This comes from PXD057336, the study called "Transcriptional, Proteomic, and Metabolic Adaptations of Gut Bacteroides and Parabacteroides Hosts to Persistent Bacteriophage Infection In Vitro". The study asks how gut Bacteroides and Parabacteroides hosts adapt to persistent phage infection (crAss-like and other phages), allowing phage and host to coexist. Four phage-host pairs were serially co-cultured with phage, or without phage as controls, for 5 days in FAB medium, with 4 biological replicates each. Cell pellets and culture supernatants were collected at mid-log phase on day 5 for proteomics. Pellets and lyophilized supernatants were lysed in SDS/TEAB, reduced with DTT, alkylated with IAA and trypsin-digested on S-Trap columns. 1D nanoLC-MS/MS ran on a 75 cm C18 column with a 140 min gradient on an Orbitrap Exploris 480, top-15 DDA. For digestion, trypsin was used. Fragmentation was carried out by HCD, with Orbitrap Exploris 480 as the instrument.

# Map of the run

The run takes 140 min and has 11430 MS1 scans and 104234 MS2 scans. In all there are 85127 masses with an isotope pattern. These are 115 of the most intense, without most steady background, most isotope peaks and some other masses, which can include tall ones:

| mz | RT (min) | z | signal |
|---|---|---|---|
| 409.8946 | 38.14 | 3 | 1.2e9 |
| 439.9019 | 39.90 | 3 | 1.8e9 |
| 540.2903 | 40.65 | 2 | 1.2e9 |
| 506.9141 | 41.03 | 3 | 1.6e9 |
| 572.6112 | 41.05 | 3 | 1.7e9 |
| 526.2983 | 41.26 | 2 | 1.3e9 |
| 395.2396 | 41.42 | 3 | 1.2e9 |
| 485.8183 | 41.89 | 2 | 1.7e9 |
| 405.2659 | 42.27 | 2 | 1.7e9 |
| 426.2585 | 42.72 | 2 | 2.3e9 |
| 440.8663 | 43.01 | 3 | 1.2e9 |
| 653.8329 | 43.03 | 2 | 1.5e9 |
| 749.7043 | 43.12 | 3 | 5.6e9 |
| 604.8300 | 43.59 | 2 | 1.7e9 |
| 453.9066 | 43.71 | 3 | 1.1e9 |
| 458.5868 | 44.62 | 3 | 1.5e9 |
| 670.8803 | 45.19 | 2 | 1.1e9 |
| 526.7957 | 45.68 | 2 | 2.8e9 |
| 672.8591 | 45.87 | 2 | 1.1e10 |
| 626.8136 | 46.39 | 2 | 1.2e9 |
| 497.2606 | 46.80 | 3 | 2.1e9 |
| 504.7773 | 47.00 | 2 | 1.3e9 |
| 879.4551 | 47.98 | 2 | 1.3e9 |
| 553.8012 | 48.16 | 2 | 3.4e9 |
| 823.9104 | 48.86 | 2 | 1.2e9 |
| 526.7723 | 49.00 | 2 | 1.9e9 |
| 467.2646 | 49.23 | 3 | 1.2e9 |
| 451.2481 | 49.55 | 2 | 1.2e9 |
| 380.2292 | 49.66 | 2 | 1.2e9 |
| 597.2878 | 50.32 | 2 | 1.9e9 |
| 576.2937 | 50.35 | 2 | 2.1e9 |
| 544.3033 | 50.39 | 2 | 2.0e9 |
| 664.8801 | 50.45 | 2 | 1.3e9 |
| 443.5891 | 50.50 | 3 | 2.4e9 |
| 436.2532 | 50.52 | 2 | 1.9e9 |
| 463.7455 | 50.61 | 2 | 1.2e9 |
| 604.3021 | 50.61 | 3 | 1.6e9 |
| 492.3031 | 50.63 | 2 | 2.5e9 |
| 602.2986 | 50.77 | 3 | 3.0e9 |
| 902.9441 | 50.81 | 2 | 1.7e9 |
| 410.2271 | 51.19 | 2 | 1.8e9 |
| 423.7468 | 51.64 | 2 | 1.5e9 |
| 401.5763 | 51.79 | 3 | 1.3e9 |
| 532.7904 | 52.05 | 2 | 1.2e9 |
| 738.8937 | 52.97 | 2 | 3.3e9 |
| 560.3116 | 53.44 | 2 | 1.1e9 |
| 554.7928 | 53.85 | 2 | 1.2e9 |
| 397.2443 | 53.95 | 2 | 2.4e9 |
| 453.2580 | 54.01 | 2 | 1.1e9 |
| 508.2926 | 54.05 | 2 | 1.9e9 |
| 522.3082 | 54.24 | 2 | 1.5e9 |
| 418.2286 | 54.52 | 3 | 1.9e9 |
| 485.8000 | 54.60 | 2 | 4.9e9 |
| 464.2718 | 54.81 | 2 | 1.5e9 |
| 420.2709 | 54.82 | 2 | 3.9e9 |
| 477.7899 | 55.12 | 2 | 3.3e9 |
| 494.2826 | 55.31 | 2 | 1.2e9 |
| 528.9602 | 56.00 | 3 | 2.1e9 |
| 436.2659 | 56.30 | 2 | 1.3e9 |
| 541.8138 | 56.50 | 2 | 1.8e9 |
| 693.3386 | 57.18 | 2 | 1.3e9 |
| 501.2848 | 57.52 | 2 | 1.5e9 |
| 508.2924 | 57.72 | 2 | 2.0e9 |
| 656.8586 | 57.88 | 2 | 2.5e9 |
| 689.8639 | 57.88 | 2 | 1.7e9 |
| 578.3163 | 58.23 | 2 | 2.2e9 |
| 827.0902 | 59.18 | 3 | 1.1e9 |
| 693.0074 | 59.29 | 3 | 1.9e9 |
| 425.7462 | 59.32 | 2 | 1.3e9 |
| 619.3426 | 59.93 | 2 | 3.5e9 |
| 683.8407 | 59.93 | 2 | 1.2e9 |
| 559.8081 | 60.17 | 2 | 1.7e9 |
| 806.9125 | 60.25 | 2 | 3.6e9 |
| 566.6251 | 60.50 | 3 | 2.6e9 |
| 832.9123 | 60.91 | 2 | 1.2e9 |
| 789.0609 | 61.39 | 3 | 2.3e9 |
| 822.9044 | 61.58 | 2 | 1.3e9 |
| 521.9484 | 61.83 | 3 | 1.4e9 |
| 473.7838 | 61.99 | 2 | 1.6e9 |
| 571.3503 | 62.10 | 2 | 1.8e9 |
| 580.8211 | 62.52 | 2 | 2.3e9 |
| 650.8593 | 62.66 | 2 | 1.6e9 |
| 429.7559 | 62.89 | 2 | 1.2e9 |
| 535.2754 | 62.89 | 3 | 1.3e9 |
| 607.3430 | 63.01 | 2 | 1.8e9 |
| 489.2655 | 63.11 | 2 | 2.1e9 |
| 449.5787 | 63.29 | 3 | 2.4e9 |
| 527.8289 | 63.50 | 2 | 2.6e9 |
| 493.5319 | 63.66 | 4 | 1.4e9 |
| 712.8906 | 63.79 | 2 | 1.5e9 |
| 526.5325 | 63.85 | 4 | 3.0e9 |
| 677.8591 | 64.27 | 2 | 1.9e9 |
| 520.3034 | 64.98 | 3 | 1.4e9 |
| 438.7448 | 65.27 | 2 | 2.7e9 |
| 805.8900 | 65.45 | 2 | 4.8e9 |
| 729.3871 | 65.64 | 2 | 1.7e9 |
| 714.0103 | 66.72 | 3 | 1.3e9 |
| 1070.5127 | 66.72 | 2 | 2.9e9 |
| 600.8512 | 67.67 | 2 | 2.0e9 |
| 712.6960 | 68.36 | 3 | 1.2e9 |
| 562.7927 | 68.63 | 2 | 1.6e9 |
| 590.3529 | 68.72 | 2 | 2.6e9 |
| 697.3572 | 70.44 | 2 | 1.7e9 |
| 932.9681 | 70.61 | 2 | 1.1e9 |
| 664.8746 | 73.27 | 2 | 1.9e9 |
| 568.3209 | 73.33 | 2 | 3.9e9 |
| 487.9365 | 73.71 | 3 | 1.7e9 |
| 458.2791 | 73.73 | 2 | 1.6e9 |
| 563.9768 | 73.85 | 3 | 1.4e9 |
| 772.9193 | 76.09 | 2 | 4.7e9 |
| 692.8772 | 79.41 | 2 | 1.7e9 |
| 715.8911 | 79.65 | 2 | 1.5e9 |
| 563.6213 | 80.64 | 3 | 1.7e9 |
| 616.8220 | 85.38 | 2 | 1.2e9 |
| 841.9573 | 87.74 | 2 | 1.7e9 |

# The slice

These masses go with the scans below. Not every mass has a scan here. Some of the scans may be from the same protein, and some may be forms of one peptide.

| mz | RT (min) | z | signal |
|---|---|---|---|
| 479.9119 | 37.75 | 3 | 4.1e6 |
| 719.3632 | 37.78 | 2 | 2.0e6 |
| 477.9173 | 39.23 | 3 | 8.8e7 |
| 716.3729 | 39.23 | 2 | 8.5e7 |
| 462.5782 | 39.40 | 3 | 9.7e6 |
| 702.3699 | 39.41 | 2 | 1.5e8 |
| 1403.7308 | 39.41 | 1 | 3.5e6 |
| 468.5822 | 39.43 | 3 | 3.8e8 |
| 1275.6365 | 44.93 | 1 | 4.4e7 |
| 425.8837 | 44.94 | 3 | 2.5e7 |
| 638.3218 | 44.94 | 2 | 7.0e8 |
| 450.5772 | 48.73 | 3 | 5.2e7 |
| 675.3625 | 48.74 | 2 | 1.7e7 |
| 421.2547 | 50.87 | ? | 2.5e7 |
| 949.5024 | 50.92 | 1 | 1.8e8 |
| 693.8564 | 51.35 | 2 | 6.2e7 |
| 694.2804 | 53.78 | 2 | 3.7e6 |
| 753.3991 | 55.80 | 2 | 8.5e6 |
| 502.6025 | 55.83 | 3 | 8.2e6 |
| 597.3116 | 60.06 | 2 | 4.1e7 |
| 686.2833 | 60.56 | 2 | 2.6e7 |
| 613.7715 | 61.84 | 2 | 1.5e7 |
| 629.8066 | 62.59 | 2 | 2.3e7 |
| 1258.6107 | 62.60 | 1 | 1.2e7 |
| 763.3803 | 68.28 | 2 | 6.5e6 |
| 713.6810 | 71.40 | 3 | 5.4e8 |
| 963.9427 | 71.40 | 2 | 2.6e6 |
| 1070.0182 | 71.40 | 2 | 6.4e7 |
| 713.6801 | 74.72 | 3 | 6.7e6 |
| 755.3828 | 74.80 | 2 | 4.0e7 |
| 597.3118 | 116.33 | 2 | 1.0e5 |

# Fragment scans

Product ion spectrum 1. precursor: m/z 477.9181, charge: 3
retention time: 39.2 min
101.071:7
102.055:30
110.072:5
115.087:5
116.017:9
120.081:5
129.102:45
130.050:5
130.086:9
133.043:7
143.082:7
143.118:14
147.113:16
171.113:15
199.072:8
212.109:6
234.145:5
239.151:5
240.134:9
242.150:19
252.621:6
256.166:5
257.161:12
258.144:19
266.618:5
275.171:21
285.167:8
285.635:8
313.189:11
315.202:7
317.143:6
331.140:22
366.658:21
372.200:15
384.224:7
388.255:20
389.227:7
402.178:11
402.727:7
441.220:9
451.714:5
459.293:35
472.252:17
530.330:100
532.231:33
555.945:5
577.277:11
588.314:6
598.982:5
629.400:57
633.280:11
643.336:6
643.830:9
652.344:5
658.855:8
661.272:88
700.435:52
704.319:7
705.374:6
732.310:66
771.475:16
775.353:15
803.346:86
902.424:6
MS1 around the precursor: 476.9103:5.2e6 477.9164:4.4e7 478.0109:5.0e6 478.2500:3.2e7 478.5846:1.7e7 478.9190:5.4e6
Interpreted peaks:
* 147.113 = y1 +K
* 275.171 = y2 +Q
* 388.255 = y3 +I
* 459.293 = y4 +A
* 530.330 = y5 +A
* 629.400 = y6 +V
* 315.202 = y6++
* 700.435 = y7 +A
* 771.475 = y8 +A
* 285.167 = b2 +RQ
* 372.200 = b3 +S
* 532.231 = b4 +C[Carbamidomethyl]
* 266.618 = b4++
* 661.272 = b5 +E
* 331.140 = b5++
* 732.310 = b6 +A
* 366.658 = b6++
* 803.346 = b7 +A
* 402.178 = b7++
* 451.714 = b8++ +V
* 129.102 = y1-H2O
* 130.086 = y1-NH3
* 257.161 = y2-H2O
* 258.144 = y2-NH3
* 633.280 = a5
* 704.319 = a6
* 775.353 = a7
* 115.087 = internal AA-CO
* 143.082 = internal AA
* 143.118 = internal AV-CO
* 171.113 = internal AV
* 242.150 = internal IQ
* 256.166 = internal AAI
* 313.189 = internal AIQ
* 384.224 = internal AAIQ
* 101.071 = immonium Q
* 102.055 = immonium E
* 133.043 = immonium C(cam)
Assignment: RQSC[Carbamidomethyl]EAAVAAIQK, probability 99%
Source protein: Galactokinase (galK, A0A412PBX2, Bacteroides intestinalis)

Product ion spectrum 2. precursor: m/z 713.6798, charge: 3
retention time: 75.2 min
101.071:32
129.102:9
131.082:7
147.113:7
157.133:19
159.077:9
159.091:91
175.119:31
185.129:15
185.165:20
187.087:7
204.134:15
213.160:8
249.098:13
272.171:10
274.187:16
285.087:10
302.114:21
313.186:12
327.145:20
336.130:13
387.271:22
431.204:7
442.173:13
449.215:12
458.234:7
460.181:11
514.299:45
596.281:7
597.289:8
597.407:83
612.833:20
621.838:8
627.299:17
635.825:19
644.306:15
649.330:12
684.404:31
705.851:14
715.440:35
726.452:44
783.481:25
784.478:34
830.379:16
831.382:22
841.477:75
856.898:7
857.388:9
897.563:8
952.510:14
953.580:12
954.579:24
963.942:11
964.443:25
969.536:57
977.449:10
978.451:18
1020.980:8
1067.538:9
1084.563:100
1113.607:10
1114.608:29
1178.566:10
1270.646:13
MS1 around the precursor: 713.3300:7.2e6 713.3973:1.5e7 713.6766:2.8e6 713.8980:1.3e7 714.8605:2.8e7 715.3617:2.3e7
Interpreted peaks:
* 147.113 = y1 +K
* 627.299 = y11++
* 856.898 = y15++
* 963.942 = y17++ +DV
* 213.160 = b2 +VL
* 129.102 = y1-H2O
* 514.299 = y5-H2O
* 978.451 = y9-H2O
* 185.165 = a2
* 101.071 = immonium Q
* 964.443 = y17++ isotope
Assignment: VLDVC[Carbamidomethyl]DALEKGDYETVGQK, probability 60%
Source protein: Galactokinase (galK, A0A412PBX2, Bacteroides intestinalis), if the peptide is right
Apparently also in the isolation window: ALQC[Carbamidomethyl]GIVGLPNVGK (2+), giving b2 185.129, y2 204.134, b3 313.186, y7 684.404, y10 953.580, y11 1113.607

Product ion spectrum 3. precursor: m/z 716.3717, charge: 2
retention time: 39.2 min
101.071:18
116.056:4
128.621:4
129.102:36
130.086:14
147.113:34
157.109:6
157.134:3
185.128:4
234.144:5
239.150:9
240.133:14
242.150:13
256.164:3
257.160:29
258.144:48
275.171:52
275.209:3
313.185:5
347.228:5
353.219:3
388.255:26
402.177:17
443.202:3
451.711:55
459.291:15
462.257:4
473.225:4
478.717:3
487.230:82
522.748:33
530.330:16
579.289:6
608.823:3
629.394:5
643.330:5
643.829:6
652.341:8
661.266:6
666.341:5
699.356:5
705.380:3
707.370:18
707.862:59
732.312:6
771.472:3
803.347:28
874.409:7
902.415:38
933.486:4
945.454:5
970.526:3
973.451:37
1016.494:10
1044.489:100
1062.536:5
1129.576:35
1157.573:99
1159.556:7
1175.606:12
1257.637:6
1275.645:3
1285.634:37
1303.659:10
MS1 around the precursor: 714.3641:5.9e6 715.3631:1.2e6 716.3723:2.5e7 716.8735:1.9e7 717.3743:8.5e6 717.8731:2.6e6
Same neutral mass as scan 1, in a different charge state and at about the same time. Recurring here: scan 1's b8++, y1, y2, y3, y4, y5, y6 and y8.
Interpreted peaks:
* 147.113 = y1 +K
* 275.171 = y2 +Q
* 388.255 = y3 +I
* 459.291 = y4 +A
* 530.330 = y5 +A
* 629.394 = y6 +V
* 771.472 = y8 +AA
* 1275.645 = y12
* 661.266 = b5
* 732.312 = b6 +A
* 803.347 = b7 +A
* 402.177 = b7++
* 902.415 = b8 +V
* 451.711 = b8++
* 973.451 = b9 +A
* 487.230 = b9++
* 1044.489 = b10 +A
* 522.748 = b10++
* 1157.573 = b11 +I
* 579.289 = b11++
* 1285.634 = b12 +Q
* 129.102 = y1-H2O
* 130.086 = y1-NH3
* 258.144 = y2-NH3
* 1129.576 = y11-H2O
* 1257.637 = y12-H2O
* 443.202 = b8-NH3++
* 478.717 = b9-NH3++
* 945.454 = a9
* 1016.494 = a10
* 707.370 = p-H2O++
* 707.862 = p-NH3++
* 157.134 = internal AI-CO
* 185.128 = internal AI
* 242.150 = internal IQ
* 256.164 = internal AAI
* 313.185 = internal AIQ
* 101.071 = immonium Q
Assignment: RQSC[Carbamidomethyl]EAAVAAIQK, probability 99%
Source protein: Galactokinase (galK, A0A412PBX2, Bacteroides intestinalis)
Apparently also in the isolation window: KQLEEVKDDLSK (2+), giving y2 234.144, b2 257.160, y3 347.228, y4 462.257, y6 705.380, y8 933.486, b8 970.526, y9 1062.536

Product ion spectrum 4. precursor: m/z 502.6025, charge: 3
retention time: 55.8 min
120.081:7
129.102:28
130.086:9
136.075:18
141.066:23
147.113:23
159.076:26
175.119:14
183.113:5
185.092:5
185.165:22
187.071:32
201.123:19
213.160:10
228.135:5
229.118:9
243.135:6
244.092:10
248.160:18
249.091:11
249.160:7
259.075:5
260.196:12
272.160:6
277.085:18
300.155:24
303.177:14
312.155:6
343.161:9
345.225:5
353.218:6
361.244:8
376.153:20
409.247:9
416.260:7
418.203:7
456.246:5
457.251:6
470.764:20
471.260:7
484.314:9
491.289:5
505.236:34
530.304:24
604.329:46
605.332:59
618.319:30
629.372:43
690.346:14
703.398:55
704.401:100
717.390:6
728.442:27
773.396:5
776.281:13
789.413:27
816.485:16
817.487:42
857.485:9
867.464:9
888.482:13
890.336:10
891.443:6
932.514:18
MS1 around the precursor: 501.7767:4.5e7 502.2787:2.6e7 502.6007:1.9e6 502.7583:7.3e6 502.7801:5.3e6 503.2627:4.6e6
Interpreted peaks:
* 175.119 = y1 +R
* 303.177 = y3 +GA
* 418.203 = y4 +D
* 505.236 = y5 +S
* 618.319 = y6 +I
* 717.390 = y7 +V
* 185.092 = b2 +SP
* 690.346 = b6
* 789.413 = b7 +V
* 888.482 = b8 +V
* 136.075 = immonium Y
Assignment: SPKVYDVVISDGAR, probability 99%
Source protein: Galactokinase (galK, A0A412PBX2, Bacteroides intestinalis)
Apparently also in the isolation window: ADIVNEITK (2+), giving y1 147.113, b2 187.071, y2 248.160, b3 300.155, y3 361.244, y5 604.329, y6 703.398, y7 816.485

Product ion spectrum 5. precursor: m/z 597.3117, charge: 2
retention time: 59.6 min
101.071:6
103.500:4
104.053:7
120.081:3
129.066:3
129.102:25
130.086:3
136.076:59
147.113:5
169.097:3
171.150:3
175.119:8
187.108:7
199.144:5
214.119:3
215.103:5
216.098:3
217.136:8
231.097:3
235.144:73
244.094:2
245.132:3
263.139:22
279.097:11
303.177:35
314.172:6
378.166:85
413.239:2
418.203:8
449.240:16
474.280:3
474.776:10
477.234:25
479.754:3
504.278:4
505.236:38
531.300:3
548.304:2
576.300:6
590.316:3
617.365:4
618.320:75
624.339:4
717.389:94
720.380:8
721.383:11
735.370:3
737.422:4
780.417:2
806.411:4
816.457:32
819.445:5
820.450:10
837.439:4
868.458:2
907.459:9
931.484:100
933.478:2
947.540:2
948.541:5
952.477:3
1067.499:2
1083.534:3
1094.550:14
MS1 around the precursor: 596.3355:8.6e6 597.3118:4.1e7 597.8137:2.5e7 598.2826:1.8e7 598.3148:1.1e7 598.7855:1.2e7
Relative to scan 4, this peptide measures about 312.18 Da lighter. The peaks in common include that scan's y1, y3, y4, y5, y6 and y7. Moved by the same mass: that scan's b6 to 378.166 (b3 here), b7 to 477.234 (b4 here), b8 to 576.300 (b5 here).
Interpreted peaks:
* 175.119 = y1 +R
* 303.177 = y3 +GA
* 418.203 = y4 +D
* 505.236 = y5 +S
* 618.320 = y6 +I
* 717.389 = y7 +V
* 816.457 = y8 +V
* 931.484 = y9 +D
* 1094.550 = y10 +Y
* 263.139 = b2 +VY
* 378.166 = b3 +D
* 477.234 = b4 +V
* 576.300 = b5 +V
* 235.144 = a2
* 449.240 = a4
* 548.304 = a5
* 101.071 = internal GA-CO
* 129.066 = internal GA
* 171.150 = internal VV-CO
* 187.108 = internal DV-CO
* 199.144 = internal VV
* 215.103 = internal DV
* 244.094 = internal DGA
* 279.097 = internal YD
* 314.172 = internal DVV
* 136.076 = immonium Y
Assignment: VYDVVISDGAR, probability 99%
Source protein: Galactokinase (galK, A0A412PBX2, Bacteroides intestinalis)

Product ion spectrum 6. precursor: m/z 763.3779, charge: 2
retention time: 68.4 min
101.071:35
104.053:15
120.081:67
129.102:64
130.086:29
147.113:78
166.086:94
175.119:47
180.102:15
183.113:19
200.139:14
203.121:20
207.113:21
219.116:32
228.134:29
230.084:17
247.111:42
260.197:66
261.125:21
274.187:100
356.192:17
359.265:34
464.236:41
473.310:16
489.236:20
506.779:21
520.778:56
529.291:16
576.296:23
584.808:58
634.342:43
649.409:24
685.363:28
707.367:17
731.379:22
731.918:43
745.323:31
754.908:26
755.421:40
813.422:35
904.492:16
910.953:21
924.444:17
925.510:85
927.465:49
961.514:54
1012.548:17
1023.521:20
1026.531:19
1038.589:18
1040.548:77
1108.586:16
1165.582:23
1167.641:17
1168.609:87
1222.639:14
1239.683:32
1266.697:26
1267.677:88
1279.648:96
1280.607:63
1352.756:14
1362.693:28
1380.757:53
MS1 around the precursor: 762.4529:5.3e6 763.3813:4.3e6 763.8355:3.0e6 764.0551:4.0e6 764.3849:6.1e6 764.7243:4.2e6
Interpreted peaks:
* 147.113 = y1 +K
* 359.265 = y3 +LV
* 473.310 = y4 +N
* 904.492 = y8
* 961.514 = y9 +G
* 1108.586 = y10 +F
* 1279.648 = y13 +GGG
* 247.111 = b2 +VM[Oxidation]
* 129.102 = y1-H2O
* 130.086 = y1-NH3
* 183.113 = b2-CH4SO
* 219.116 = a2
* 731.379 = p-CH4SO++
* 104.053 = immonium M
* 120.081 = immonium F
Assignment: VM[Oxidation]GGGFGGC[Carbamidomethyl]TINLVK, probability 99%
Source protein: Galactokinase (galK, A0A412PBX2, Bacteroides intestinalis)
Apparently also in the isolation window: IM[Oxidation]VELPGIKEPER (2+), giving y1 175.119, b2 261.125, b4 489.236, y8 925.510, y9 1038.589, y10 1167.641, y11 1266.697

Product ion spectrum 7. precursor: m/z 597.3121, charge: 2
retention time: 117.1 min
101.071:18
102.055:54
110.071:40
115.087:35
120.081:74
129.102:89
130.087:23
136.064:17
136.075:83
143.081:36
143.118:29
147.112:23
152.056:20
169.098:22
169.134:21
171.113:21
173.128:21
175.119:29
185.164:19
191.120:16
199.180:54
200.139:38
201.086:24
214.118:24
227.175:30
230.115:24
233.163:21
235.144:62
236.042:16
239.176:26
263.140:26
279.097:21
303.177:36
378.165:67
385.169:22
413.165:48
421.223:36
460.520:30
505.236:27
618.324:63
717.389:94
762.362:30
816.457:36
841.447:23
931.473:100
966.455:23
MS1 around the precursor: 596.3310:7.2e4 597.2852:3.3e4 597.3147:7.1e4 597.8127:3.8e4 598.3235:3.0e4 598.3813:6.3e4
The same precursor as scan 5, but 57 min later. Recurring here: scan 5's b2, b3, y1, y3, y5, y6, y7 and y8.
Interpreted peaks:
* 175.119 = y1 +R
* 303.177 = y3 +GA
* 505.236 = y5 +SD
* 618.324 = y6 +I
* 717.389 = y7 +V
* 816.457 = y8 +V
* 263.140 = b2 +VY
* 378.165 = b3 +D
* 235.144 = a2
* 136.075 = immonium Y
Assignment: VYDVVISDGAR, probability 99%
Source protein: Galactokinase (galK, A0A412PBX2, Bacteroides intestinalis)

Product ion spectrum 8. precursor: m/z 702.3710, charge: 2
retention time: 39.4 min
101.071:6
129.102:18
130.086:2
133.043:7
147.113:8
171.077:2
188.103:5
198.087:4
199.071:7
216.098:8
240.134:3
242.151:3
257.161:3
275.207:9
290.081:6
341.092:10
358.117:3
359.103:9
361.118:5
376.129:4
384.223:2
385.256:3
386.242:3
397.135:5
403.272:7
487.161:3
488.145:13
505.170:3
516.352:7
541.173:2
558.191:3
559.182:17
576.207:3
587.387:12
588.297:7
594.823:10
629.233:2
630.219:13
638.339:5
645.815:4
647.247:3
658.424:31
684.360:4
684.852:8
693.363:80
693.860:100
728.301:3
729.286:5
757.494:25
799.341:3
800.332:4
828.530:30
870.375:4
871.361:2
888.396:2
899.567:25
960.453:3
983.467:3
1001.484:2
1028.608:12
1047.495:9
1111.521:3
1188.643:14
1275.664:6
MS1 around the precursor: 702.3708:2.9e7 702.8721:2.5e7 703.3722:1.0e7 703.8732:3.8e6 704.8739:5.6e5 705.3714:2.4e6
Interpreted peaks:
* 147.113 = y1 +K
* 275.207 = y2 +K
* 403.272 = y3 +Q
* 516.352 = y4 +I
* 587.387 = y5 +A
* 658.424 = y6 +A
* 757.494 = y7 +V
* 828.530 = y8 +A
* 899.567 = y9 +A
* 1028.608 = y10 +E
* 1188.643 = y11 +C[Carbamidomethyl]
* 594.823 = y11++
* 1275.664 = y12 +S
* 638.339 = y12++
* 216.098 = b2 +QS
* 376.129 = b3 +C[Carbamidomethyl]
* 505.170 = b4 +E
* 576.207 = b5 +A
* 647.247 = b6 +A
* 888.396 = b9 +VAA
* 1001.484 = b10 +I
* 129.102 = y1-H2O
* 130.086 = y1-NH3
* 385.256 = y3-H2O
* 386.242 = y3-NH3
* 198.087 = b2-H2O
* 199.071 = b2-NH3
* 358.117 = b3-H2O
* 359.103 = b3-NH3
* 487.161 = b4-H2O
* 488.145 = b4-NH3
* 558.191 = b5-H2O
* 559.182 = b5-NH3
* 629.233 = b6-H2O
* 630.219 = b6-NH3
* 728.301 = b7-H2O
* 729.286 = b7-NH3
* 799.341 = b8-H2O
* 800.332 = b8-NH3
* 870.375 = b9-H2O
* 871.361 = b9-NH3
* 983.467 = b10-H2O
* 1111.521 = b11-H2O
* 101.071 = a1
* 188.103 = a2
* 693.363 = p-H2O++
* 693.860 = p-NH3++
* 242.151 = internal IQ
* 257.161 = internal QK
* 290.081 = internal C[Carbamidomethyl]E
* 361.118 = internal C[Carbamidomethyl]EA
* 384.223 = internal AAIQ
* 133.043 = immonium C(cam)
Assignment: QSC[Carbamidomethyl]EAAVAAIQKK, probability 99%
Source protein: Galactokinase (galK, A0A412PBX2, Bacteroides intestinalis)

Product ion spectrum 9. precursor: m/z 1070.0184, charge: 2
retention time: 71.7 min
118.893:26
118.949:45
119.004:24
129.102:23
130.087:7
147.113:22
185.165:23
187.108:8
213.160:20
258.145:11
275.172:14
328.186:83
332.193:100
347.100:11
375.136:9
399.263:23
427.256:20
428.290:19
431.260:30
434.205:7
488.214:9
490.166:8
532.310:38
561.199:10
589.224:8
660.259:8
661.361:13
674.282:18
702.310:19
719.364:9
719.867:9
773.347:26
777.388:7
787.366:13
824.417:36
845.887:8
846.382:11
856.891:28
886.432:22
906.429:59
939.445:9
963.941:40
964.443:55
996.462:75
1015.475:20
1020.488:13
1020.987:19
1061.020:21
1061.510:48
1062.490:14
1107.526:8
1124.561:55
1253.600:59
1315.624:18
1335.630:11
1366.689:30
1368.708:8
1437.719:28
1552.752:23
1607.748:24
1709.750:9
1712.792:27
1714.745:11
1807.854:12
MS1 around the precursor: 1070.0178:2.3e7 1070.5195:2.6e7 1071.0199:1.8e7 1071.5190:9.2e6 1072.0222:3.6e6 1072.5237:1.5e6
Interpreted peaks:
* 147.113 = y1 +K
* 275.172 = y2 +Q
* 332.193 = y3 +G
* 431.260 = y4 +V
* 532.310 = y5 +T
* 661.361 = y6 +E
* 824.417 = y7 +Y
* 939.445 = y8 +D
* 996.462 = y9 +G
* 1124.561 = y10 +K
* 1253.600 = y11 +E
* 1366.689 = y12 +L
* 1437.719 = y13 +A
* 719.364 = y13++
* 1552.752 = y14 +D
* 1712.792 = y15 +C[Carbamidomethyl]
* 856.891 = y15++
* 906.429 = y16++ +V
* 963.941 = y17++ +D
* 1020.488 = y18++ +L
* 213.160 = b2 +VL
* 328.186 = b3 +D
* 427.256 = b4 +V
* 702.310 = b6 +C[Carbamidomethyl]D
* 773.347 = b7 +A
* 886.432 = b8 +L
* 1015.475 = b9 +E
* 1315.624 = b12 +KGD
* 1807.854 = b16
* 129.102 = y1-H2O
* 130.087 = y1-NH3
* 258.145 = y2-NH3
* 1107.526 = y10-NH3
* 845.887 = b15-H2O++
* 846.382 = b15-NH3++
* 185.165 = a2
* 399.263 = a4
* 1061.020 = p-H2O++
* 1061.510 = p-NH3++
* 347.100 = internal C[Carbamidomethyl]DA
* 375.136 = internal DVC[Carbamidomethyl]
* 488.214 = internal LDVC[Carbamidomethyl]
* 719.867 = y13++ isotope
* 964.443 = y17++ isotope
* 1020.987 = y18++ isotope
Assignment: VLDVC[Carbamidomethyl]DALEKGDYETVGQK, probability 99%
Source protein: Galactokinase (galK, A0A412PBX2, Bacteroides intestinalis)

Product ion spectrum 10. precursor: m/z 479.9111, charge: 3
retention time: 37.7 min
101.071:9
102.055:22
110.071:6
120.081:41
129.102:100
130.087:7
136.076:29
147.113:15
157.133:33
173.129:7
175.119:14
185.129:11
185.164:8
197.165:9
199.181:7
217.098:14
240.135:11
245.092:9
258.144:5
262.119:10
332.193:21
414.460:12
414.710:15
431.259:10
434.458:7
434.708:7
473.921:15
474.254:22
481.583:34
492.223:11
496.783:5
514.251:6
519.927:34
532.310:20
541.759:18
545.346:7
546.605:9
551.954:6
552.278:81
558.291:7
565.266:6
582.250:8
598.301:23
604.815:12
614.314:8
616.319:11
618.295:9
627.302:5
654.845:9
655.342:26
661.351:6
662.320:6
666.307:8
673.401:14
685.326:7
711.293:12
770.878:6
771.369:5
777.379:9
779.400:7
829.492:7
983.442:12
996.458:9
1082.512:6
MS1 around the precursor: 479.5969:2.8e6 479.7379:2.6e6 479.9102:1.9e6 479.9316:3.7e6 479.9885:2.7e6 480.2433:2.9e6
Compared with scan 9, this peptide measures about 701.31 Da lighter. Shared peaks include that scan's y1, y3, y4, y5, y6 and y9. Shifted by that mass: scan 9's b12 to 614.314 (b6 here).
Interpreted peaks:
* 147.113 = y1 +K
* 332.193 = y3 +GQ
* 431.259 = y4 +V
* 532.310 = y5 +T
* 661.351 = y6 +E
* 996.458 = y9 +GDY
* 627.302 = y11++ +EK
* 185.129 = b2 +AL
* 614.314 = b6
* 777.379 = b7 +Y
* 129.102 = y1-H2O
* 130.087 = y1-NH3
* 258.144 = y2-NH3
* 618.295 = y11-H2O++
* 157.133 = a2
* 101.071 = immonium Q
* 102.055 = immonium E
* 136.076 = immonium Y
Assignment: ALEKGDYETVGQK, probability 99%
Source protein: Galactokinase (galK, A0A412PBX2, Bacteroides intestinalis)

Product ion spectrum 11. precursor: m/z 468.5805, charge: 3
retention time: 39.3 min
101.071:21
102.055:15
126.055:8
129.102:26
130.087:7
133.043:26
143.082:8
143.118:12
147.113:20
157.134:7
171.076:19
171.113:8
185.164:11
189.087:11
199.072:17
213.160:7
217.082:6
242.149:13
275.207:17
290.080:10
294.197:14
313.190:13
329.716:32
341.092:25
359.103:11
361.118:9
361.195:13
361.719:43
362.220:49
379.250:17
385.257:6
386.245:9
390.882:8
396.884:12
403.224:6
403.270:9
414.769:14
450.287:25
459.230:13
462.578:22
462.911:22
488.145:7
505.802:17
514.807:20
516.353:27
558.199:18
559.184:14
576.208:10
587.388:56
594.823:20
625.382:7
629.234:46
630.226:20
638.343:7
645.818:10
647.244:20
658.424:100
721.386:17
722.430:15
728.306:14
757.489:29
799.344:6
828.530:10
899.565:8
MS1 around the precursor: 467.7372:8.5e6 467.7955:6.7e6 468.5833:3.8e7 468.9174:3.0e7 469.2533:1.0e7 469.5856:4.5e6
Same neutral mass as scan 8, at another charge and at about the same time. The peaks in common include that scan's y4, y5, y6, y7, y8, y9, y11++ and y12++.
Interpreted peaks:
* 147.113 = y1 +K
* 275.207 = y2 +K
* 403.270 = y3 +Q
* 516.353 = y4 +I
* 587.388 = y5 +A
* 294.197 = y5++
* 658.424 = y6 +A
* 329.716 = y6++
* 757.489 = y7 +V
* 379.250 = y7++
* 828.530 = y8 +A
* 414.769 = y8++
* 899.565 = y9 +A
* 450.287 = y9++
* 514.807 = y10++ +E
* 594.823 = y11++ +C[Carbamidomethyl]
* 396.884 = y11+++
* 638.343 = y12++ +S
* 576.208 = b5
* 647.244 = b6 +A
* 129.102 = y1-H2O
* 130.087 = y1-NH3
* 385.257 = y3-H2O
* 505.802 = y10-H2O++
* 199.072 = b2-NH3
* 359.103 = b3-NH3
* 488.145 = b4-NH3
* 558.199 = b5-H2O
* 559.184 = b5-NH3
* 629.234 = b6-H2O
* 728.306 = b7-H2O
* 799.344 = b8-H2O
* 101.071 = a1
* 462.578 = p-H2O+++
* 462.911 = p-NH3+++
* 143.082 = internal AA
* 143.118 = internal AV-CO
* 171.113 = internal AV
* 242.149 = internal IQ
* 290.080 = internal C[Carbamidomethyl]E
* 361.118 = internal C[Carbamidomethyl]EA
* 102.055 = immonium E
* 133.043 = immonium C(cam)
Assignment: QSC[Carbamidomethyl]EAAVAAIQKK, probability 99%
Source protein: Galactokinase (galK, A0A412PBX2, Bacteroides intestinalis)

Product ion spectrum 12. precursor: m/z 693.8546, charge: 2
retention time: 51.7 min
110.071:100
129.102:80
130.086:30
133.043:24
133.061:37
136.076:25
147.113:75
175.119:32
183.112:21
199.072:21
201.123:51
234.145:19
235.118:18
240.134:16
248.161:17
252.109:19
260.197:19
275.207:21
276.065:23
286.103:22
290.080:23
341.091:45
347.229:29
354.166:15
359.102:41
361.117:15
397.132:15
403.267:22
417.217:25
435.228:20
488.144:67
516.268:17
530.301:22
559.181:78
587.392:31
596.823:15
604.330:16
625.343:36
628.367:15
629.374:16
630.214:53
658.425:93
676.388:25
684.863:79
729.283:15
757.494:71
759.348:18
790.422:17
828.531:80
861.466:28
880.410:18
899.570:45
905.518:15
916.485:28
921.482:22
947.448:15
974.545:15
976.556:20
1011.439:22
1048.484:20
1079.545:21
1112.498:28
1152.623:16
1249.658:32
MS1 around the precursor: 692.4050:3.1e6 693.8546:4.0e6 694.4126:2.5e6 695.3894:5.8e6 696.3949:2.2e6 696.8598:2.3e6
Relative to scan 11, the neutral mass is about 17.03 Da lighter. Recurring here: that scan's y1, y2, y3, y5, y6, y7, y8 and y9. Moved by the same mass: scan 11's b5 to 559.181, b6 to 630.214.
Interpreted peaks:
* 147.113 = y1 +K
* 275.207 = y2 +K
* 403.267 = y3 +Q
* 587.392 = y5 +AI
* 658.425 = y6 +A
* 757.494 = y7 +V
* 828.531 = y8 +A
* 899.570 = y9 +A
* 199.072 = b2 +[Gln->pyro-Glu]-QS
* 359.102 = b3 +C[Carbamidomethyl]
* 488.144 = b4 +E
* 559.181 = b5 +A
* 630.214 = b6 +A
* 729.283 = b7 +V
* 1112.498 = b11
* 129.102 = y1-H2O
* 130.086 = y1-NH3
* 341.091 = b3-H2O
* 290.080 = internal C[Carbamidomethyl]E
* 361.117 = internal C[Carbamidomethyl]EA
* 133.043 = immonium C(cam)
Assignment: [Gln->pyro-Glu]-QSC[Carbamidomethyl]EAAVAAIQKK, probability 99%
Source protein: Galactokinase (galK, A0A412PBX2, Bacteroides intestinalis)

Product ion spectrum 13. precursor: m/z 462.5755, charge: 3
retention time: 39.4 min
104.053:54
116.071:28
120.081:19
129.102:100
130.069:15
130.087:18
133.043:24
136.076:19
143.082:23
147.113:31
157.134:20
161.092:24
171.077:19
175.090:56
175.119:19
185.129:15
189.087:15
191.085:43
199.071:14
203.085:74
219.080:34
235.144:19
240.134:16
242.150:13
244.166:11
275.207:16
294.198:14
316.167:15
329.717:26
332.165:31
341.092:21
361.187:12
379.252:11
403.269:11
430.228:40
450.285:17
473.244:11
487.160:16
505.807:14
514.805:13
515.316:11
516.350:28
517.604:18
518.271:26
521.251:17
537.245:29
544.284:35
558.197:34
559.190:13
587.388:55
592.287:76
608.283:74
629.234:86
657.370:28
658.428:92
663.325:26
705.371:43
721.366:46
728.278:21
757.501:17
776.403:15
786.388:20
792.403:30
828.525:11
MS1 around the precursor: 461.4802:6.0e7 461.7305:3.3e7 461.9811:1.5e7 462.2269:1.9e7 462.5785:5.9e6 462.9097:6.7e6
Interpreted peaks:
* 147.113 = y1 +K
* 275.207 = y2 +K
* 403.269 = y3 +Q
* 516.350 = y4 +I
* 587.388 = y5 +A
* 294.198 = y5++
* 658.428 = y6 +A
* 329.717 = y6++
* 757.501 = y7 +V
* 379.252 = y7++
* 828.525 = y8 +A
* 450.285 = y9++ +A
* 514.805 = y10++ +E
* 487.160 = b4
* 558.197 = b5 +A
* 629.234 = b6 +A
* 129.102 = y1-H2O
* 130.087 = y1-NH3
* 505.807 = y10-H2O++
* 341.092 = b3-NH3
* 242.150 = internal AAV
* 133.043 = immonium C(cam)
Assignment: QS[Dehydrated]C[Carbamidomethyl]EAAVAAIQKK, probability 45% or QSC[Carbamidomethyl]E[Dehydrated]AAVAAIQKK, probability 40%
Positional isomers that this scan does not fully resolve.
Source protein: Galactokinase (galK, A0A412PBX2, Bacteroides intestinalis)

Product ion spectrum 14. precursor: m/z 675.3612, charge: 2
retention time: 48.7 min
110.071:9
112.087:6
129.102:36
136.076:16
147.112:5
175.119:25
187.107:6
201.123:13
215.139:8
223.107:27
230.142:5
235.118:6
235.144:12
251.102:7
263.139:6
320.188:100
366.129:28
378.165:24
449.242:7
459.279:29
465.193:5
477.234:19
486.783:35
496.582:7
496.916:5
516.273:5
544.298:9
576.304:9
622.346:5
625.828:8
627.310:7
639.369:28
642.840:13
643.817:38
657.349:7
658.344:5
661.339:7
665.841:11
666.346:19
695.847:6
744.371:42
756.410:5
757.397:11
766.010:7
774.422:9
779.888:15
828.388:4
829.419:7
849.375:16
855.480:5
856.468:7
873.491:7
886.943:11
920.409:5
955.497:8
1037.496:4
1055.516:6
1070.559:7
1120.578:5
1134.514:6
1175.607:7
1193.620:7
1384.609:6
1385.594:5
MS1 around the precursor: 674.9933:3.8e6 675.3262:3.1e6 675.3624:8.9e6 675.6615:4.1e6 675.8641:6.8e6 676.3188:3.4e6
Against scan 7, this peptide measures about 156.10 Da heavier. Recurring here: that scan's b2, b3 and y1. Moved by the same mass: scan 7's y3 to 459.279 (y4 here), y5 to 661.339 (y6 here), y6 to 774.422 (y7 here), y7 to 873.491 (y8 here).
Interpreted peaks:
* 175.119 = y1 +R
* 459.279 = y4 +GAR
* 661.339 = y6 +SD
* 774.422 = y7 +I
* 873.491 = y8 +V
* 486.783 = y9++ +V
* 544.298 = y10++ +D
* 625.828 = y11++ +Y
* 263.139 = b2 +VY
* 378.165 = b3 +D
* 477.234 = b4 +V
* 576.304 = b5 +V
* 1175.607 = b11
* 756.410 = y7-H2O
* 757.397 = y7-NH3
* 855.480 = y8-H2O
* 856.468 = y8-NH3
* 1070.559 = y10-NH3
* 235.144 = a2
* 449.242 = a4
* 112.087 = immonium R-NH3
* 136.076 = immonium Y
Assignment: VYDVVISDGARR, probability 99%
Source protein: Galactokinase (galK, A0A412PBX2, Bacteroides intestinalis)

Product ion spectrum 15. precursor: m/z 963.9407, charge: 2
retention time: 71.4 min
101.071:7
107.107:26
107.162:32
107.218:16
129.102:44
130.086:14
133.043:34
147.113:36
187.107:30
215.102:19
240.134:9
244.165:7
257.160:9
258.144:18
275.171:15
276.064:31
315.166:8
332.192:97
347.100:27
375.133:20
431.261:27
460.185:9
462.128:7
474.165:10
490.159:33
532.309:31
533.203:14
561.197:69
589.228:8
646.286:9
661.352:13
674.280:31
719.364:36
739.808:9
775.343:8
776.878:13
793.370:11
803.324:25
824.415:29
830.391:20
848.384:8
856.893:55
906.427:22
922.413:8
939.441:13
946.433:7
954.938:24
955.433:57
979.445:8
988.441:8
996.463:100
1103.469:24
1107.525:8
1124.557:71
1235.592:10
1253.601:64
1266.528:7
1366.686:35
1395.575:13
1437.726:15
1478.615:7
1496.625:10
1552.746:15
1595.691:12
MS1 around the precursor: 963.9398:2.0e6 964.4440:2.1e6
Relative to scan 9, this peptide measures about 212.16 Da lighter. The two peak together, so the shorter may have broken off the longer in the ion source. Shared peaks include scan 9's y10, y11, y12, y13, y13++, y14, y15++ and y16++. Shifted by that mass: scan 9's b4 to 215.102 (b2 here), b6 to 490.159 (b4 here), b7 to 561.197 (b5 here), b8 to 674.280 (b6 here), b9 to 803.324 (b7 here).
Interpreted peaks:
* 147.113 = y1 +K
* 275.171 = y2 +Q
* 332.192 = y3 +G
* 431.261 = y4 +V
* 532.309 = y5 +T
* 661.352 = y6 +E
* 824.415 = y7 +Y
* 939.441 = y8 +D
* 996.463 = y9 +G
* 1124.557 = y10 +K
* 1253.601 = y11 +E
* 1366.686 = y12 +L
* 1437.726 = y13 +A
* 719.364 = y13++
* 1552.746 = y14 +D
* 776.878 = y14++
* 856.893 = y15++ +C[Carbamidomethyl]
* 906.427 = y16++ +V
* 215.102 = b2 +DV
* 375.133 = b3 +C[Carbamidomethyl]
* 490.159 = b4 +D
* 561.197 = b5 +A
* 674.280 = b6 +L
* 803.324 = b7 +E
* 988.441 = b9 +KG
* 1103.469 = b10 +D
* 1266.528 = b11 +Y
* 1395.575 = b12 +E
* 1496.625 = b13 +T
* 1595.691 = b14 +V
* 129.102 = y1-H2O
* 130.086 = y1-NH3
* 257.160 = y2-H2O
* 258.144 = y2-NH3
* 315.166 = y3-NH3
* 922.413 = y8-NH3
* 979.445 = y9-NH3
* 1107.525 = y10-NH3
* 1235.592 = y11-H2O
* 848.384 = y15-NH3++
* 1478.615 = b13-H2O
* 739.808 = b13-H2O++
* 187.107 = a2
* 533.203 = a5
* 646.286 = a6
* 954.938 = p-H2O++
* 955.433 = p-NH3++
* 276.064 = internal C[Carbamidomethyl]D
* 347.100 = internal C[Carbamidomethyl]DA
* 460.185 = internal C[Carbamidomethyl]DAL
* 101.071 = immonium Q
* 133.043 = immonium C(cam)
Assignment: DVC[Carbamidomethyl]DALEKGDYETVGQK, probability 99%
Source protein: Galactokinase (galK, A0A412PBX2, Bacteroides intestinalis)

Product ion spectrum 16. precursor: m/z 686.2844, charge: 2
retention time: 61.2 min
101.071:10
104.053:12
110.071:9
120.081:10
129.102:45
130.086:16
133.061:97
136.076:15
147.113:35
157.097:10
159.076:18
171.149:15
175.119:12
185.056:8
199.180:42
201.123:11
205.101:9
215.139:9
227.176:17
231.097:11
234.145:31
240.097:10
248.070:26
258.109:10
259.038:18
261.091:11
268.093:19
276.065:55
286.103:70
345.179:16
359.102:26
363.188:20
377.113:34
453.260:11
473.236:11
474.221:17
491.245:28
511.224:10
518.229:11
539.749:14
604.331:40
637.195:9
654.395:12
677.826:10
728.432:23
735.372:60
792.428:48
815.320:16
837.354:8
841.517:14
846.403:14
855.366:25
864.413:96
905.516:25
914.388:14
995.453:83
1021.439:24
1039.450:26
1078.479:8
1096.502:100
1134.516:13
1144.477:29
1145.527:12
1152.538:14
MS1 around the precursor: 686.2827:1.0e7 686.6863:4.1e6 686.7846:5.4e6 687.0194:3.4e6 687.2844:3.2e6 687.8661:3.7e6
Interpreted peaks:
* 147.113 = y1 +K
* 234.145 = y2 +S
* 363.188 = y3 +E
* 491.245 = y4 +Q
* 604.331 = y5 +L
* 735.372 = y6 +M
* 864.413 = y7 +E
* 995.453 = y8 +M
* 1096.502 = y9 +T
* 276.065 = b2 +DC[Carbamidomethyl]
* 377.113 = b3 +T
* 637.195 = b5 +ME
* 129.102 = y1-H2O
* 130.086 = y1-NH3
* 345.179 = y3-H2O
* 473.236 = y4-H2O
* 474.221 = y4-NH3
* 846.403 = y7-H2O
* 539.749 = y9-H2O++
* 359.102 = b3-H2O
* 248.070 = a2
* 240.097 = internal QE-H2O
* 258.109 = internal QE
* 261.091 = internal ME
* 101.071 = immonium Q
* 104.053 = immonium M
Assignment: DC[Carbamidomethyl]TMEMLQESK, probability 99%
Source protein: Galactokinase (galK, A0A412PBX2, Bacteroides intestinalis)
Apparently also in the isolation window: VVEHEC[Carbamidomethyl]TPSILGM[Oxidation]VDKVK (3+), giving y7 792.428, b7 855.366, y8 905.516, b9 1039.450, b10 1152.538

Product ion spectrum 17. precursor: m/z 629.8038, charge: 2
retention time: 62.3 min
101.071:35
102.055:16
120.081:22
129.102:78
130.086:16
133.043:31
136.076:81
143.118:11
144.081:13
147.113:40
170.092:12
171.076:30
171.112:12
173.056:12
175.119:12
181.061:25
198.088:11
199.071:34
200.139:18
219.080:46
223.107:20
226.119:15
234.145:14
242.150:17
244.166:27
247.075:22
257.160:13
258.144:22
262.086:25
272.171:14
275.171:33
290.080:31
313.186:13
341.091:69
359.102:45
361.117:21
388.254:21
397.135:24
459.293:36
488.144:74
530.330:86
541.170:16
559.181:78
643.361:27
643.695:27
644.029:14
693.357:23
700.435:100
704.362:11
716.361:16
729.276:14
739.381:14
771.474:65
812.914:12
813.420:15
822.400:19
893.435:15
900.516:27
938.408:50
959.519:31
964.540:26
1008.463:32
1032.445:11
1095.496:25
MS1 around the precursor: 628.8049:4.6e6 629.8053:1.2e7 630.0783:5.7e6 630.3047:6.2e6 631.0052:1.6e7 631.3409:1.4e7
Compared with scan 12, the neutral mass is about 128.10 Da lighter. Recurring here: that scan's b2, b3, b4, b5 and y1. Moved by the same mass: that scan's y3 to 275.171 (y2 here), y5 to 459.293 (y4 here), y6 to 530.330 (y5 here), y8 to 700.435 (y7 here), y9 to 771.474 (y8 here).
Interpreted peaks:
* 147.113 = y1 +K
* 275.171 = y2 +Q
* 388.254 = y3 +I
* 459.293 = y4 +A
* 530.330 = y5 +A
* 700.435 = y7 +AV
* 771.474 = y8 +A
* 900.516 = y9 +E
* 199.071 = b2 +[Gln->pyro-Glu]-QS
* 359.102 = b3 +C[Carbamidomethyl]
* 488.144 = b4 +E
* 559.181 = b5 +A
* 129.102 = y1-H2O
* 130.086 = y1-NH3
* 257.160 = y2-H2O
* 258.144 = y2-NH3
* 181.061 = b2-H2O
* 341.091 = b3-H2O
* 541.170 = b5-H2O
* 171.076 = a2
* 143.118 = internal AV-CO
* 171.112 = internal AV
* 242.150 = internal IQ
* 262.086 = internal C[Carbamidomethyl]E-CO
* 290.080 = internal C[Carbamidomethyl]E
* 313.186 = internal AIQ
* 361.117 = internal C[Carbamidomethyl]EA
* 101.071 = immonium Q
* 102.055 = immonium E
* 133.043 = immonium C(cam)
Assignment: [Gln->pyro-Glu]-QSC[Carbamidomethyl]EAAVAAIQK, probability 90%
Source protein: Galactokinase (galK, A0A412PBX2, Bacteroides intestinalis)
Apparently also in the isolation window: YSDAELEEFR (2+), giving y1 175.119, y5 693.357, y6 822.400, y7 893.435, y8 1008.463, y9 1095.496

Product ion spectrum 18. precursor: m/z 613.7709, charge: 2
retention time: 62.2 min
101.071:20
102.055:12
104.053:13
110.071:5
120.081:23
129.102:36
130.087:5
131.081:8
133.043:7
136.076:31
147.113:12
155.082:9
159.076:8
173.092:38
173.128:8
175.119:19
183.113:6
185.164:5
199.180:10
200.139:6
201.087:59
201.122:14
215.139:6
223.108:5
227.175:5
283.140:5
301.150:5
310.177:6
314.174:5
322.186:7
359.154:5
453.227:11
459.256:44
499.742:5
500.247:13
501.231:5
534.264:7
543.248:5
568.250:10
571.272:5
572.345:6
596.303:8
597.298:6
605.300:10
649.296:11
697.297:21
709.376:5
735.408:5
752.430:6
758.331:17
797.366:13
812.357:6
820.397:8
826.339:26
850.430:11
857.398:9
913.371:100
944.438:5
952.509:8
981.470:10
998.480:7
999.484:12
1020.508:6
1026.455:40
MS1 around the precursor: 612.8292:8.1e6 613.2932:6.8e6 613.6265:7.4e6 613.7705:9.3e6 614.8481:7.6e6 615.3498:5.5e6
Interpreted peaks:
* 175.119 = y1 +R
* 453.227 = y3 +FM
* 568.250 = y4 +D
* 697.297 = y5 +E
* 826.339 = y6 +E
* 913.371 = y7 +S
* 1026.455 = y8 +I
* 201.087 = b2 +AE
* 314.174 = b3 +I
* 173.092 = a2
* 173.128 = internal IS-CO
* 183.113 = internal IS-H2O
* 201.122 = internal IS
* 102.055 = immonium E
* 104.053 = immonium M
* 120.081 = immonium F
Assignment: AEISEEDFMR, probability 99%
Source protein: Galactokinase (galK, A0A412PBX2, Bacteroides intestinalis)
Apparently also in the isolation window: KDDPSSQVMDYIPSQK (3+), giving y1 147.113, b3 359.154, y4 459.256, y6 735.408, b7 758.331, y7 850.430, b8 857.398, y8 981.470

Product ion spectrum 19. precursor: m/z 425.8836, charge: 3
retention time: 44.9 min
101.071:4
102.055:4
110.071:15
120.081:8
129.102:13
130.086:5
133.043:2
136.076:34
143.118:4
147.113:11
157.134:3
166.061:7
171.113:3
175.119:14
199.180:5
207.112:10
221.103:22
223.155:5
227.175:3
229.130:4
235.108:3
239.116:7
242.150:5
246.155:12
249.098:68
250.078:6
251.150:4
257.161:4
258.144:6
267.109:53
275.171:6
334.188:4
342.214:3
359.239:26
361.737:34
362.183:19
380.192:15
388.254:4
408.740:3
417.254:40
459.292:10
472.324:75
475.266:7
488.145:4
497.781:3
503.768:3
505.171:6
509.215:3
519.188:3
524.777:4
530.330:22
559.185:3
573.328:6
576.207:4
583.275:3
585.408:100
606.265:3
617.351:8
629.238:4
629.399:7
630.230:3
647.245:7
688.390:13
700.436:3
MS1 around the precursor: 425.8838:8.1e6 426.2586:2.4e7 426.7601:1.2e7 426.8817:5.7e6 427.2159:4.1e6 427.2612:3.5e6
Compared with scan 17, the neutral mass is about 17.04 Da heavier. Shared peaks include scan 17's y1, y2, y3, y4, y5 and y7. Shifted by that mass: scan 17's b4 to 505.171, b5 to 576.207.
Interpreted peaks:
* 147.113 = y1 +K
* 275.171 = y2 +Q
* 388.254 = y3 +I
* 459.292 = y4 +A
* 530.330 = y5 +A
* 629.399 = y6 +V
* 700.436 = y7 +A
* 505.171 = b4
* 576.207 = b5 +A
* 647.245 = b6 +A
* 129.102 = y1-H2O
* 130.086 = y1-NH3
* 257.161 = y2-H2O
* 258.144 = y2-NH3
* 488.145 = b4-NH3
* 559.185 = b5-NH3
* 629.238 = b6-H2O
* 101.071 = a1
* 102.055 = immonium E
* 133.043 = immonium C(cam)
Assignment: QSC[Carbamidomethyl]EAAVAAIQK, probability 90%
Source protein: Galactokinase (galK, A0A412PBX2, Bacteroides intestinalis)
Apparently also in the isolation window: EHILLAR (2+), giving y1 175.119, y2 246.155, b2 267.109, y3 359.239, b3 380.192, y4 472.324, y5 585.408

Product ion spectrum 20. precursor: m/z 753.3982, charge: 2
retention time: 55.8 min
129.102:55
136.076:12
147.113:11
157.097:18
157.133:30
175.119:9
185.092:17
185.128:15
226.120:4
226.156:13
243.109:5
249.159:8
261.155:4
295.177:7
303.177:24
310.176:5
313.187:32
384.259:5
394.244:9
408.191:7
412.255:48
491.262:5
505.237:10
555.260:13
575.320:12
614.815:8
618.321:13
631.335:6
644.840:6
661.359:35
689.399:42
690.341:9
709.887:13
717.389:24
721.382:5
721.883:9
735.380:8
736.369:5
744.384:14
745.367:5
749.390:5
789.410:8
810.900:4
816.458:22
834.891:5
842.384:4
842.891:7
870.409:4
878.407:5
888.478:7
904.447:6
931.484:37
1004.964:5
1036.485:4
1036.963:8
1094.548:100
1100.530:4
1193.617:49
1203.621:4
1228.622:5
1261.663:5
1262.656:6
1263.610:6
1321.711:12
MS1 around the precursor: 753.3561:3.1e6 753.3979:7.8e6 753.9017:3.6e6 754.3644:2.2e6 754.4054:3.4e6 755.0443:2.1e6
The same neutral mass as scan 4, in a different charge state and at about the same time. The peaks in common include scan 4's b6, b7, b8, y1, y3, y5, y6 and y7.
Interpreted peaks:
* 175.119 = y1 +R
* 303.177 = y3 +GA
* 505.237 = y5 +SD
* 618.321 = y6 +I
* 717.389 = y7 +V
* 816.458 = y8 +V
* 931.484 = y9 +D
* 1094.548 = y10 +Y
* 1193.617 = y11 +V
* 1321.711 = y12 +K
* 661.359 = y12++
* 709.887 = y13++ +P
* 185.092 = b2 +SP
* 313.187 = b3 +K
* 412.255 = b4 +V
* 575.320 = b5 +Y
* 690.341 = b6 +D
* 789.410 = b7 +V
* 888.478 = b8 +V
* 1203.621 = b11 +ISD
* 295.177 = b3-H2O
* 394.244 = b4-H2O
* 157.097 = a2
* 384.259 = a4
* 226.156 = internal PK
* 136.076 = immonium Y
Assignment: SPKVYDVVISDGAR, probability 99%
Source protein: Galactokinase (galK, A0A412PBX2, Bacteroides intestinalis)

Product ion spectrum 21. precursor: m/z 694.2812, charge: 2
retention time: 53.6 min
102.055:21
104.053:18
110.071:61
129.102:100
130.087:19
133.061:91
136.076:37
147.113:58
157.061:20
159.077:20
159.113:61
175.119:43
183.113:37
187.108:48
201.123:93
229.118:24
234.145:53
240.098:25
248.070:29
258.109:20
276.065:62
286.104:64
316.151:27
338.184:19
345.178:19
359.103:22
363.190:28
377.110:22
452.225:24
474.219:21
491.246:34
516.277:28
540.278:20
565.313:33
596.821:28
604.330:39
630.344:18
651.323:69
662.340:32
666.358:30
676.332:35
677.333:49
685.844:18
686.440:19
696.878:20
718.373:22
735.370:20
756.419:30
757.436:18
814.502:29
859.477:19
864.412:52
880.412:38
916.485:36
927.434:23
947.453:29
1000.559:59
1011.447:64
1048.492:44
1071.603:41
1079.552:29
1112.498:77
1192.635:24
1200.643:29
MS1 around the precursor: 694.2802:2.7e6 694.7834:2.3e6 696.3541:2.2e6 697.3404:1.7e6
Compared with scan 16, this peptide measures about 15.99 Da heavier. Shared peaks include that scan's b3, y1, y2, y3, y4, y5, y6 and y7. Moved by the same mass: scan 16's y8 to 1011.447, y9 to 1112.498.
Interpreted peaks:
* 147.113 = y1 +K
* 234.145 = y2 +S
* 363.190 = y3 +E
* 491.246 = y4 +Q
* 604.330 = y5 +L
* 735.370 = y6 +M
* 864.412 = y7 +E
* 1011.447 = y8 +M[Oxidation]
* 1112.498 = y9 +T
* 276.065 = b2 +DC[Carbamidomethyl]
* 377.110 = b3 +T
* 129.102 = y1-H2O
* 130.087 = y1-NH3
* 345.178 = y3-H2O
* 474.219 = y4-NH3
* 947.453 = y8-CH4SO
* 1048.492 = y9-CH4SO
* 359.103 = b3-H2O
* 248.070 = a2
* 102.055 = immonium E
* 104.053 = immonium M
Assignment: DC[Carbamidomethyl]TM[Oxidation]EMLQESK, probability 95% or DC[Carbamidomethyl]TMEM[Oxidation]LQESK, probability 5%
Positional isomers that this scan does not fully resolve.
Source protein: Galactokinase (galK, A0A412PBX2, Bacteroides intestinalis)

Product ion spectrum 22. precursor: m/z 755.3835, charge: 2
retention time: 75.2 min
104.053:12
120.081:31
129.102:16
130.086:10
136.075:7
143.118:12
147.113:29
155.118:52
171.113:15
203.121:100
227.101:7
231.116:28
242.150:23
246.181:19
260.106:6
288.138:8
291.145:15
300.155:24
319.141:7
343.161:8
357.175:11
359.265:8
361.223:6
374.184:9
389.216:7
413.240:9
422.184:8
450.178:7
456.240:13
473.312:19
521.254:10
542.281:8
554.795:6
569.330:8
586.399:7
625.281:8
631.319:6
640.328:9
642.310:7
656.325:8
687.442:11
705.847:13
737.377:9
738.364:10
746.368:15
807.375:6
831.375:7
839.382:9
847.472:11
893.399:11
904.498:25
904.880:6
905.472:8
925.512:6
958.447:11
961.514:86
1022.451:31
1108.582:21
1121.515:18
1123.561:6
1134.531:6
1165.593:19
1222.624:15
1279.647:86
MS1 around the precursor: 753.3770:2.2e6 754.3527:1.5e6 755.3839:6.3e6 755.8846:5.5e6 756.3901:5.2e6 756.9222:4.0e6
Compared with scan 6, this peptide measures about 15.99 Da lighter. The peaks in common include that scan's y1, y3, y4, y8, y9, y10 and y13. Moved by the same mass: scan 6's b2 to 231.116.
Interpreted peaks:
* 147.113 = y1 +K
* 246.181 = y2 +V
* 359.265 = y3 +L
* 473.312 = y4 +N
* 687.442 = y6 +TI
* 847.472 = y7 +C[Carbamidomethyl]
* 904.498 = y8 +G
* 961.514 = y9 +G
* 1108.582 = y10 +F
* 554.795 = y10++
* 1222.624 = y12 +GG
* 1279.647 = y13 +G
* 640.328 = y13++
* 705.847 = y14++ +M
* 231.116 = b2 +VM
* 288.138 = b3 +G
* 129.102 = y1-H2O
* 130.086 = y1-NH3
* 631.319 = y13-H2O++
* 203.121 = a2
* 319.141 = internal GGGF
* 104.053 = immonium M
* 120.081 = immonium F
Assignment: VMGGGFGGC[Carbamidomethyl]TINLVK, probability 99%
Source protein: Galactokinase (galK, A0A412PBX2, Bacteroides intestinalis)
Apparently also in the isolation window: GIAFVEM[Oxidation]EDAAAAAK (2+), giving b2 171.113, b3 242.150, b4 389.216, y8 746.368, y9 893.399, y10 1022.451, y11 1121.515

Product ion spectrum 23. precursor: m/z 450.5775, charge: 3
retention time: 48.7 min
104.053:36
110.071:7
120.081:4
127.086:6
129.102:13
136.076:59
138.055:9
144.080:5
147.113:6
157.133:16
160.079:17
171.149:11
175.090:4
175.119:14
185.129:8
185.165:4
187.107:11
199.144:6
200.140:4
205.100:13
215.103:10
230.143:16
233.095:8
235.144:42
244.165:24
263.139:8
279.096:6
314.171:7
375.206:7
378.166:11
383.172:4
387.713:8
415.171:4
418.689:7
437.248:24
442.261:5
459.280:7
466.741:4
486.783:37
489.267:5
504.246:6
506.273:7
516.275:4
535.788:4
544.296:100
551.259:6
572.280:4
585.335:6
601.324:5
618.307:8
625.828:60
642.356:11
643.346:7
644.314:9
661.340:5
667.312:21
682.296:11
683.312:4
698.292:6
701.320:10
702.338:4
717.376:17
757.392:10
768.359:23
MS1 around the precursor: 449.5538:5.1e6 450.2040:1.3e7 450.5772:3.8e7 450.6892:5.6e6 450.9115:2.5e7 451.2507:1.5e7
Same neutral mass as scan 14, in a different charge state and at about the same time. The peaks in common include that scan's b2, b3, y1, y4, y6, y9++, y10++ and y11++.
Interpreted peaks:
* 175.119 = y1 +R
* 459.280 = y4 +GAR
* 230.143 = y4++
* 661.340 = y6 +SD
* 387.713 = y7++ +I
* 437.248 = y8++ +V
* 486.783 = y9++ +V
* 544.296 = y10++ +D
* 625.828 = y11++ +Y
* 263.139 = b2 +VY
* 378.166 = b3 +D
* 644.314 = y6-NH3
* 757.392 = y7-NH3
* 535.788 = y10-NH3++
* 235.144 = a2
* 171.149 = internal VV-CO
* 187.107 = internal DV-CO
* 199.144 = internal VV
* 215.103 = internal DV
* 279.096 = internal YD
* 314.171 = internal DVV
* 136.076 = immonium Y
Assignment: VYDVVISDGARR, probability 99%
Source protein: Galactokinase (galK, A0A412PBX2, Bacteroides intestinalis)
Apparently also in the isolation window: MTYEMPK (2+), giving y1 147.113, b2 233.095, y2 244.165, y3 375.206, y4 504.246, y5 667.312, y6 768.359

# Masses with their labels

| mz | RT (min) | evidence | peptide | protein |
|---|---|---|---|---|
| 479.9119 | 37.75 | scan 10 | ALEKGDYETVGQK | galK |
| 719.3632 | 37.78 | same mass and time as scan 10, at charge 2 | ALEKGDYETVGQK | galK |
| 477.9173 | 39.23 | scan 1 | RQSC[Carbamidomethyl]EAAVAAIQK | galK |
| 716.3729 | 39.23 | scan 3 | RQSC[Carbamidomethyl]EAAVAAIQK | galK |
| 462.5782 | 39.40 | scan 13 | QS[Dehydrated]C[Carbamidomethyl]EAAVAAIQKK (site uncertain) | galK |
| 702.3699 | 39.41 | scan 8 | QSC[Carbamidomethyl]EAAVAAIQKK | galK |
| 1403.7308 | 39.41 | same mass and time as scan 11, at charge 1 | QSC[Carbamidomethyl]EAAVAAIQKK | galK |
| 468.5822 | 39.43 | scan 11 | QSC[Carbamidomethyl]EAAVAAIQKK | galK |
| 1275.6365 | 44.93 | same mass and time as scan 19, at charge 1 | QSC[Carbamidomethyl]EAAVAAIQK | galK |
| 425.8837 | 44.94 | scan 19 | QSC[Carbamidomethyl]EAAVAAIQK | galK |
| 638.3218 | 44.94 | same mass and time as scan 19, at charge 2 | QSC[Carbamidomethyl]EAAVAAIQK | galK |
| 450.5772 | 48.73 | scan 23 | VYDVVISDGARR | galK |
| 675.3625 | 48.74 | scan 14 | VYDVVISDGARR | galK |
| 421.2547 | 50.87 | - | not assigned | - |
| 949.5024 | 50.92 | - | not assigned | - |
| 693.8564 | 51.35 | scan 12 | [Gln->pyro-Glu]-QSC[Carbamidomethyl]EAAVAAIQKK | galK |
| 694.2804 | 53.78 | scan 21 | DC[Carbamidomethyl]TM[Oxidation]EMLQESK (site uncertain) | galK |
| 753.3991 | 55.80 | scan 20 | SPKVYDVVISDGAR | galK |
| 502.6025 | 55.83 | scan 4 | SPKVYDVVISDGAR | galK |
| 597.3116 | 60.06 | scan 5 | VYDVVISDGAR | galK |
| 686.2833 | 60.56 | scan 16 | DC[Carbamidomethyl]TMEMLQESK | galK |
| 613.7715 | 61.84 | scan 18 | AEISEEDFMR | galK |
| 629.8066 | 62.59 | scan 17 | [Gln->pyro-Glu]-QSC[Carbamidomethyl]EAAVAAIQK | galK |
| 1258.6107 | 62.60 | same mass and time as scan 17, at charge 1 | [Gln->pyro-Glu]-QSC[Carbamidomethyl]EAAVAAIQK | galK |
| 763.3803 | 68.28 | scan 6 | VM[Oxidation]GGGFGGC[Carbamidomethyl]TINLVK | galK |
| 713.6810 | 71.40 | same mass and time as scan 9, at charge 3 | VLDVC[Carbamidomethyl]DALEKGDYETVGQK | galK |
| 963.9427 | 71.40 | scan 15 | DVC[Carbamidomethyl]DALEKGDYETVGQK | galK |
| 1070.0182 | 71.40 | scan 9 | VLDVC[Carbamidomethyl]DALEKGDYETVGQK | galK |
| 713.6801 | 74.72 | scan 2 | VLDVC[Carbamidomethyl]DALEKGDYETVGQK (uncertain) | galK, if the peptide is right |
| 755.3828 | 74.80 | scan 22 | VMGGGFGGC[Carbamidomethyl]TINLVK | galK |
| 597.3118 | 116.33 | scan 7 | VYDVVISDGAR | galK |

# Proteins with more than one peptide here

- Scans 1, 3, 4, 5, 6, 7, 8, 9, 10, 11, 12, 13, 14, 15, 16, 17, 18, 19, 20, 21, 22 and 23: 12 peptides of Galactokinase (galK, A0A412PBX2, Bacteroides intestinalis). These scans cover residues 225-238, 247-267, 278-296, 332-346 and 368-382 of its 384 residues. Scan 2 may belong here too.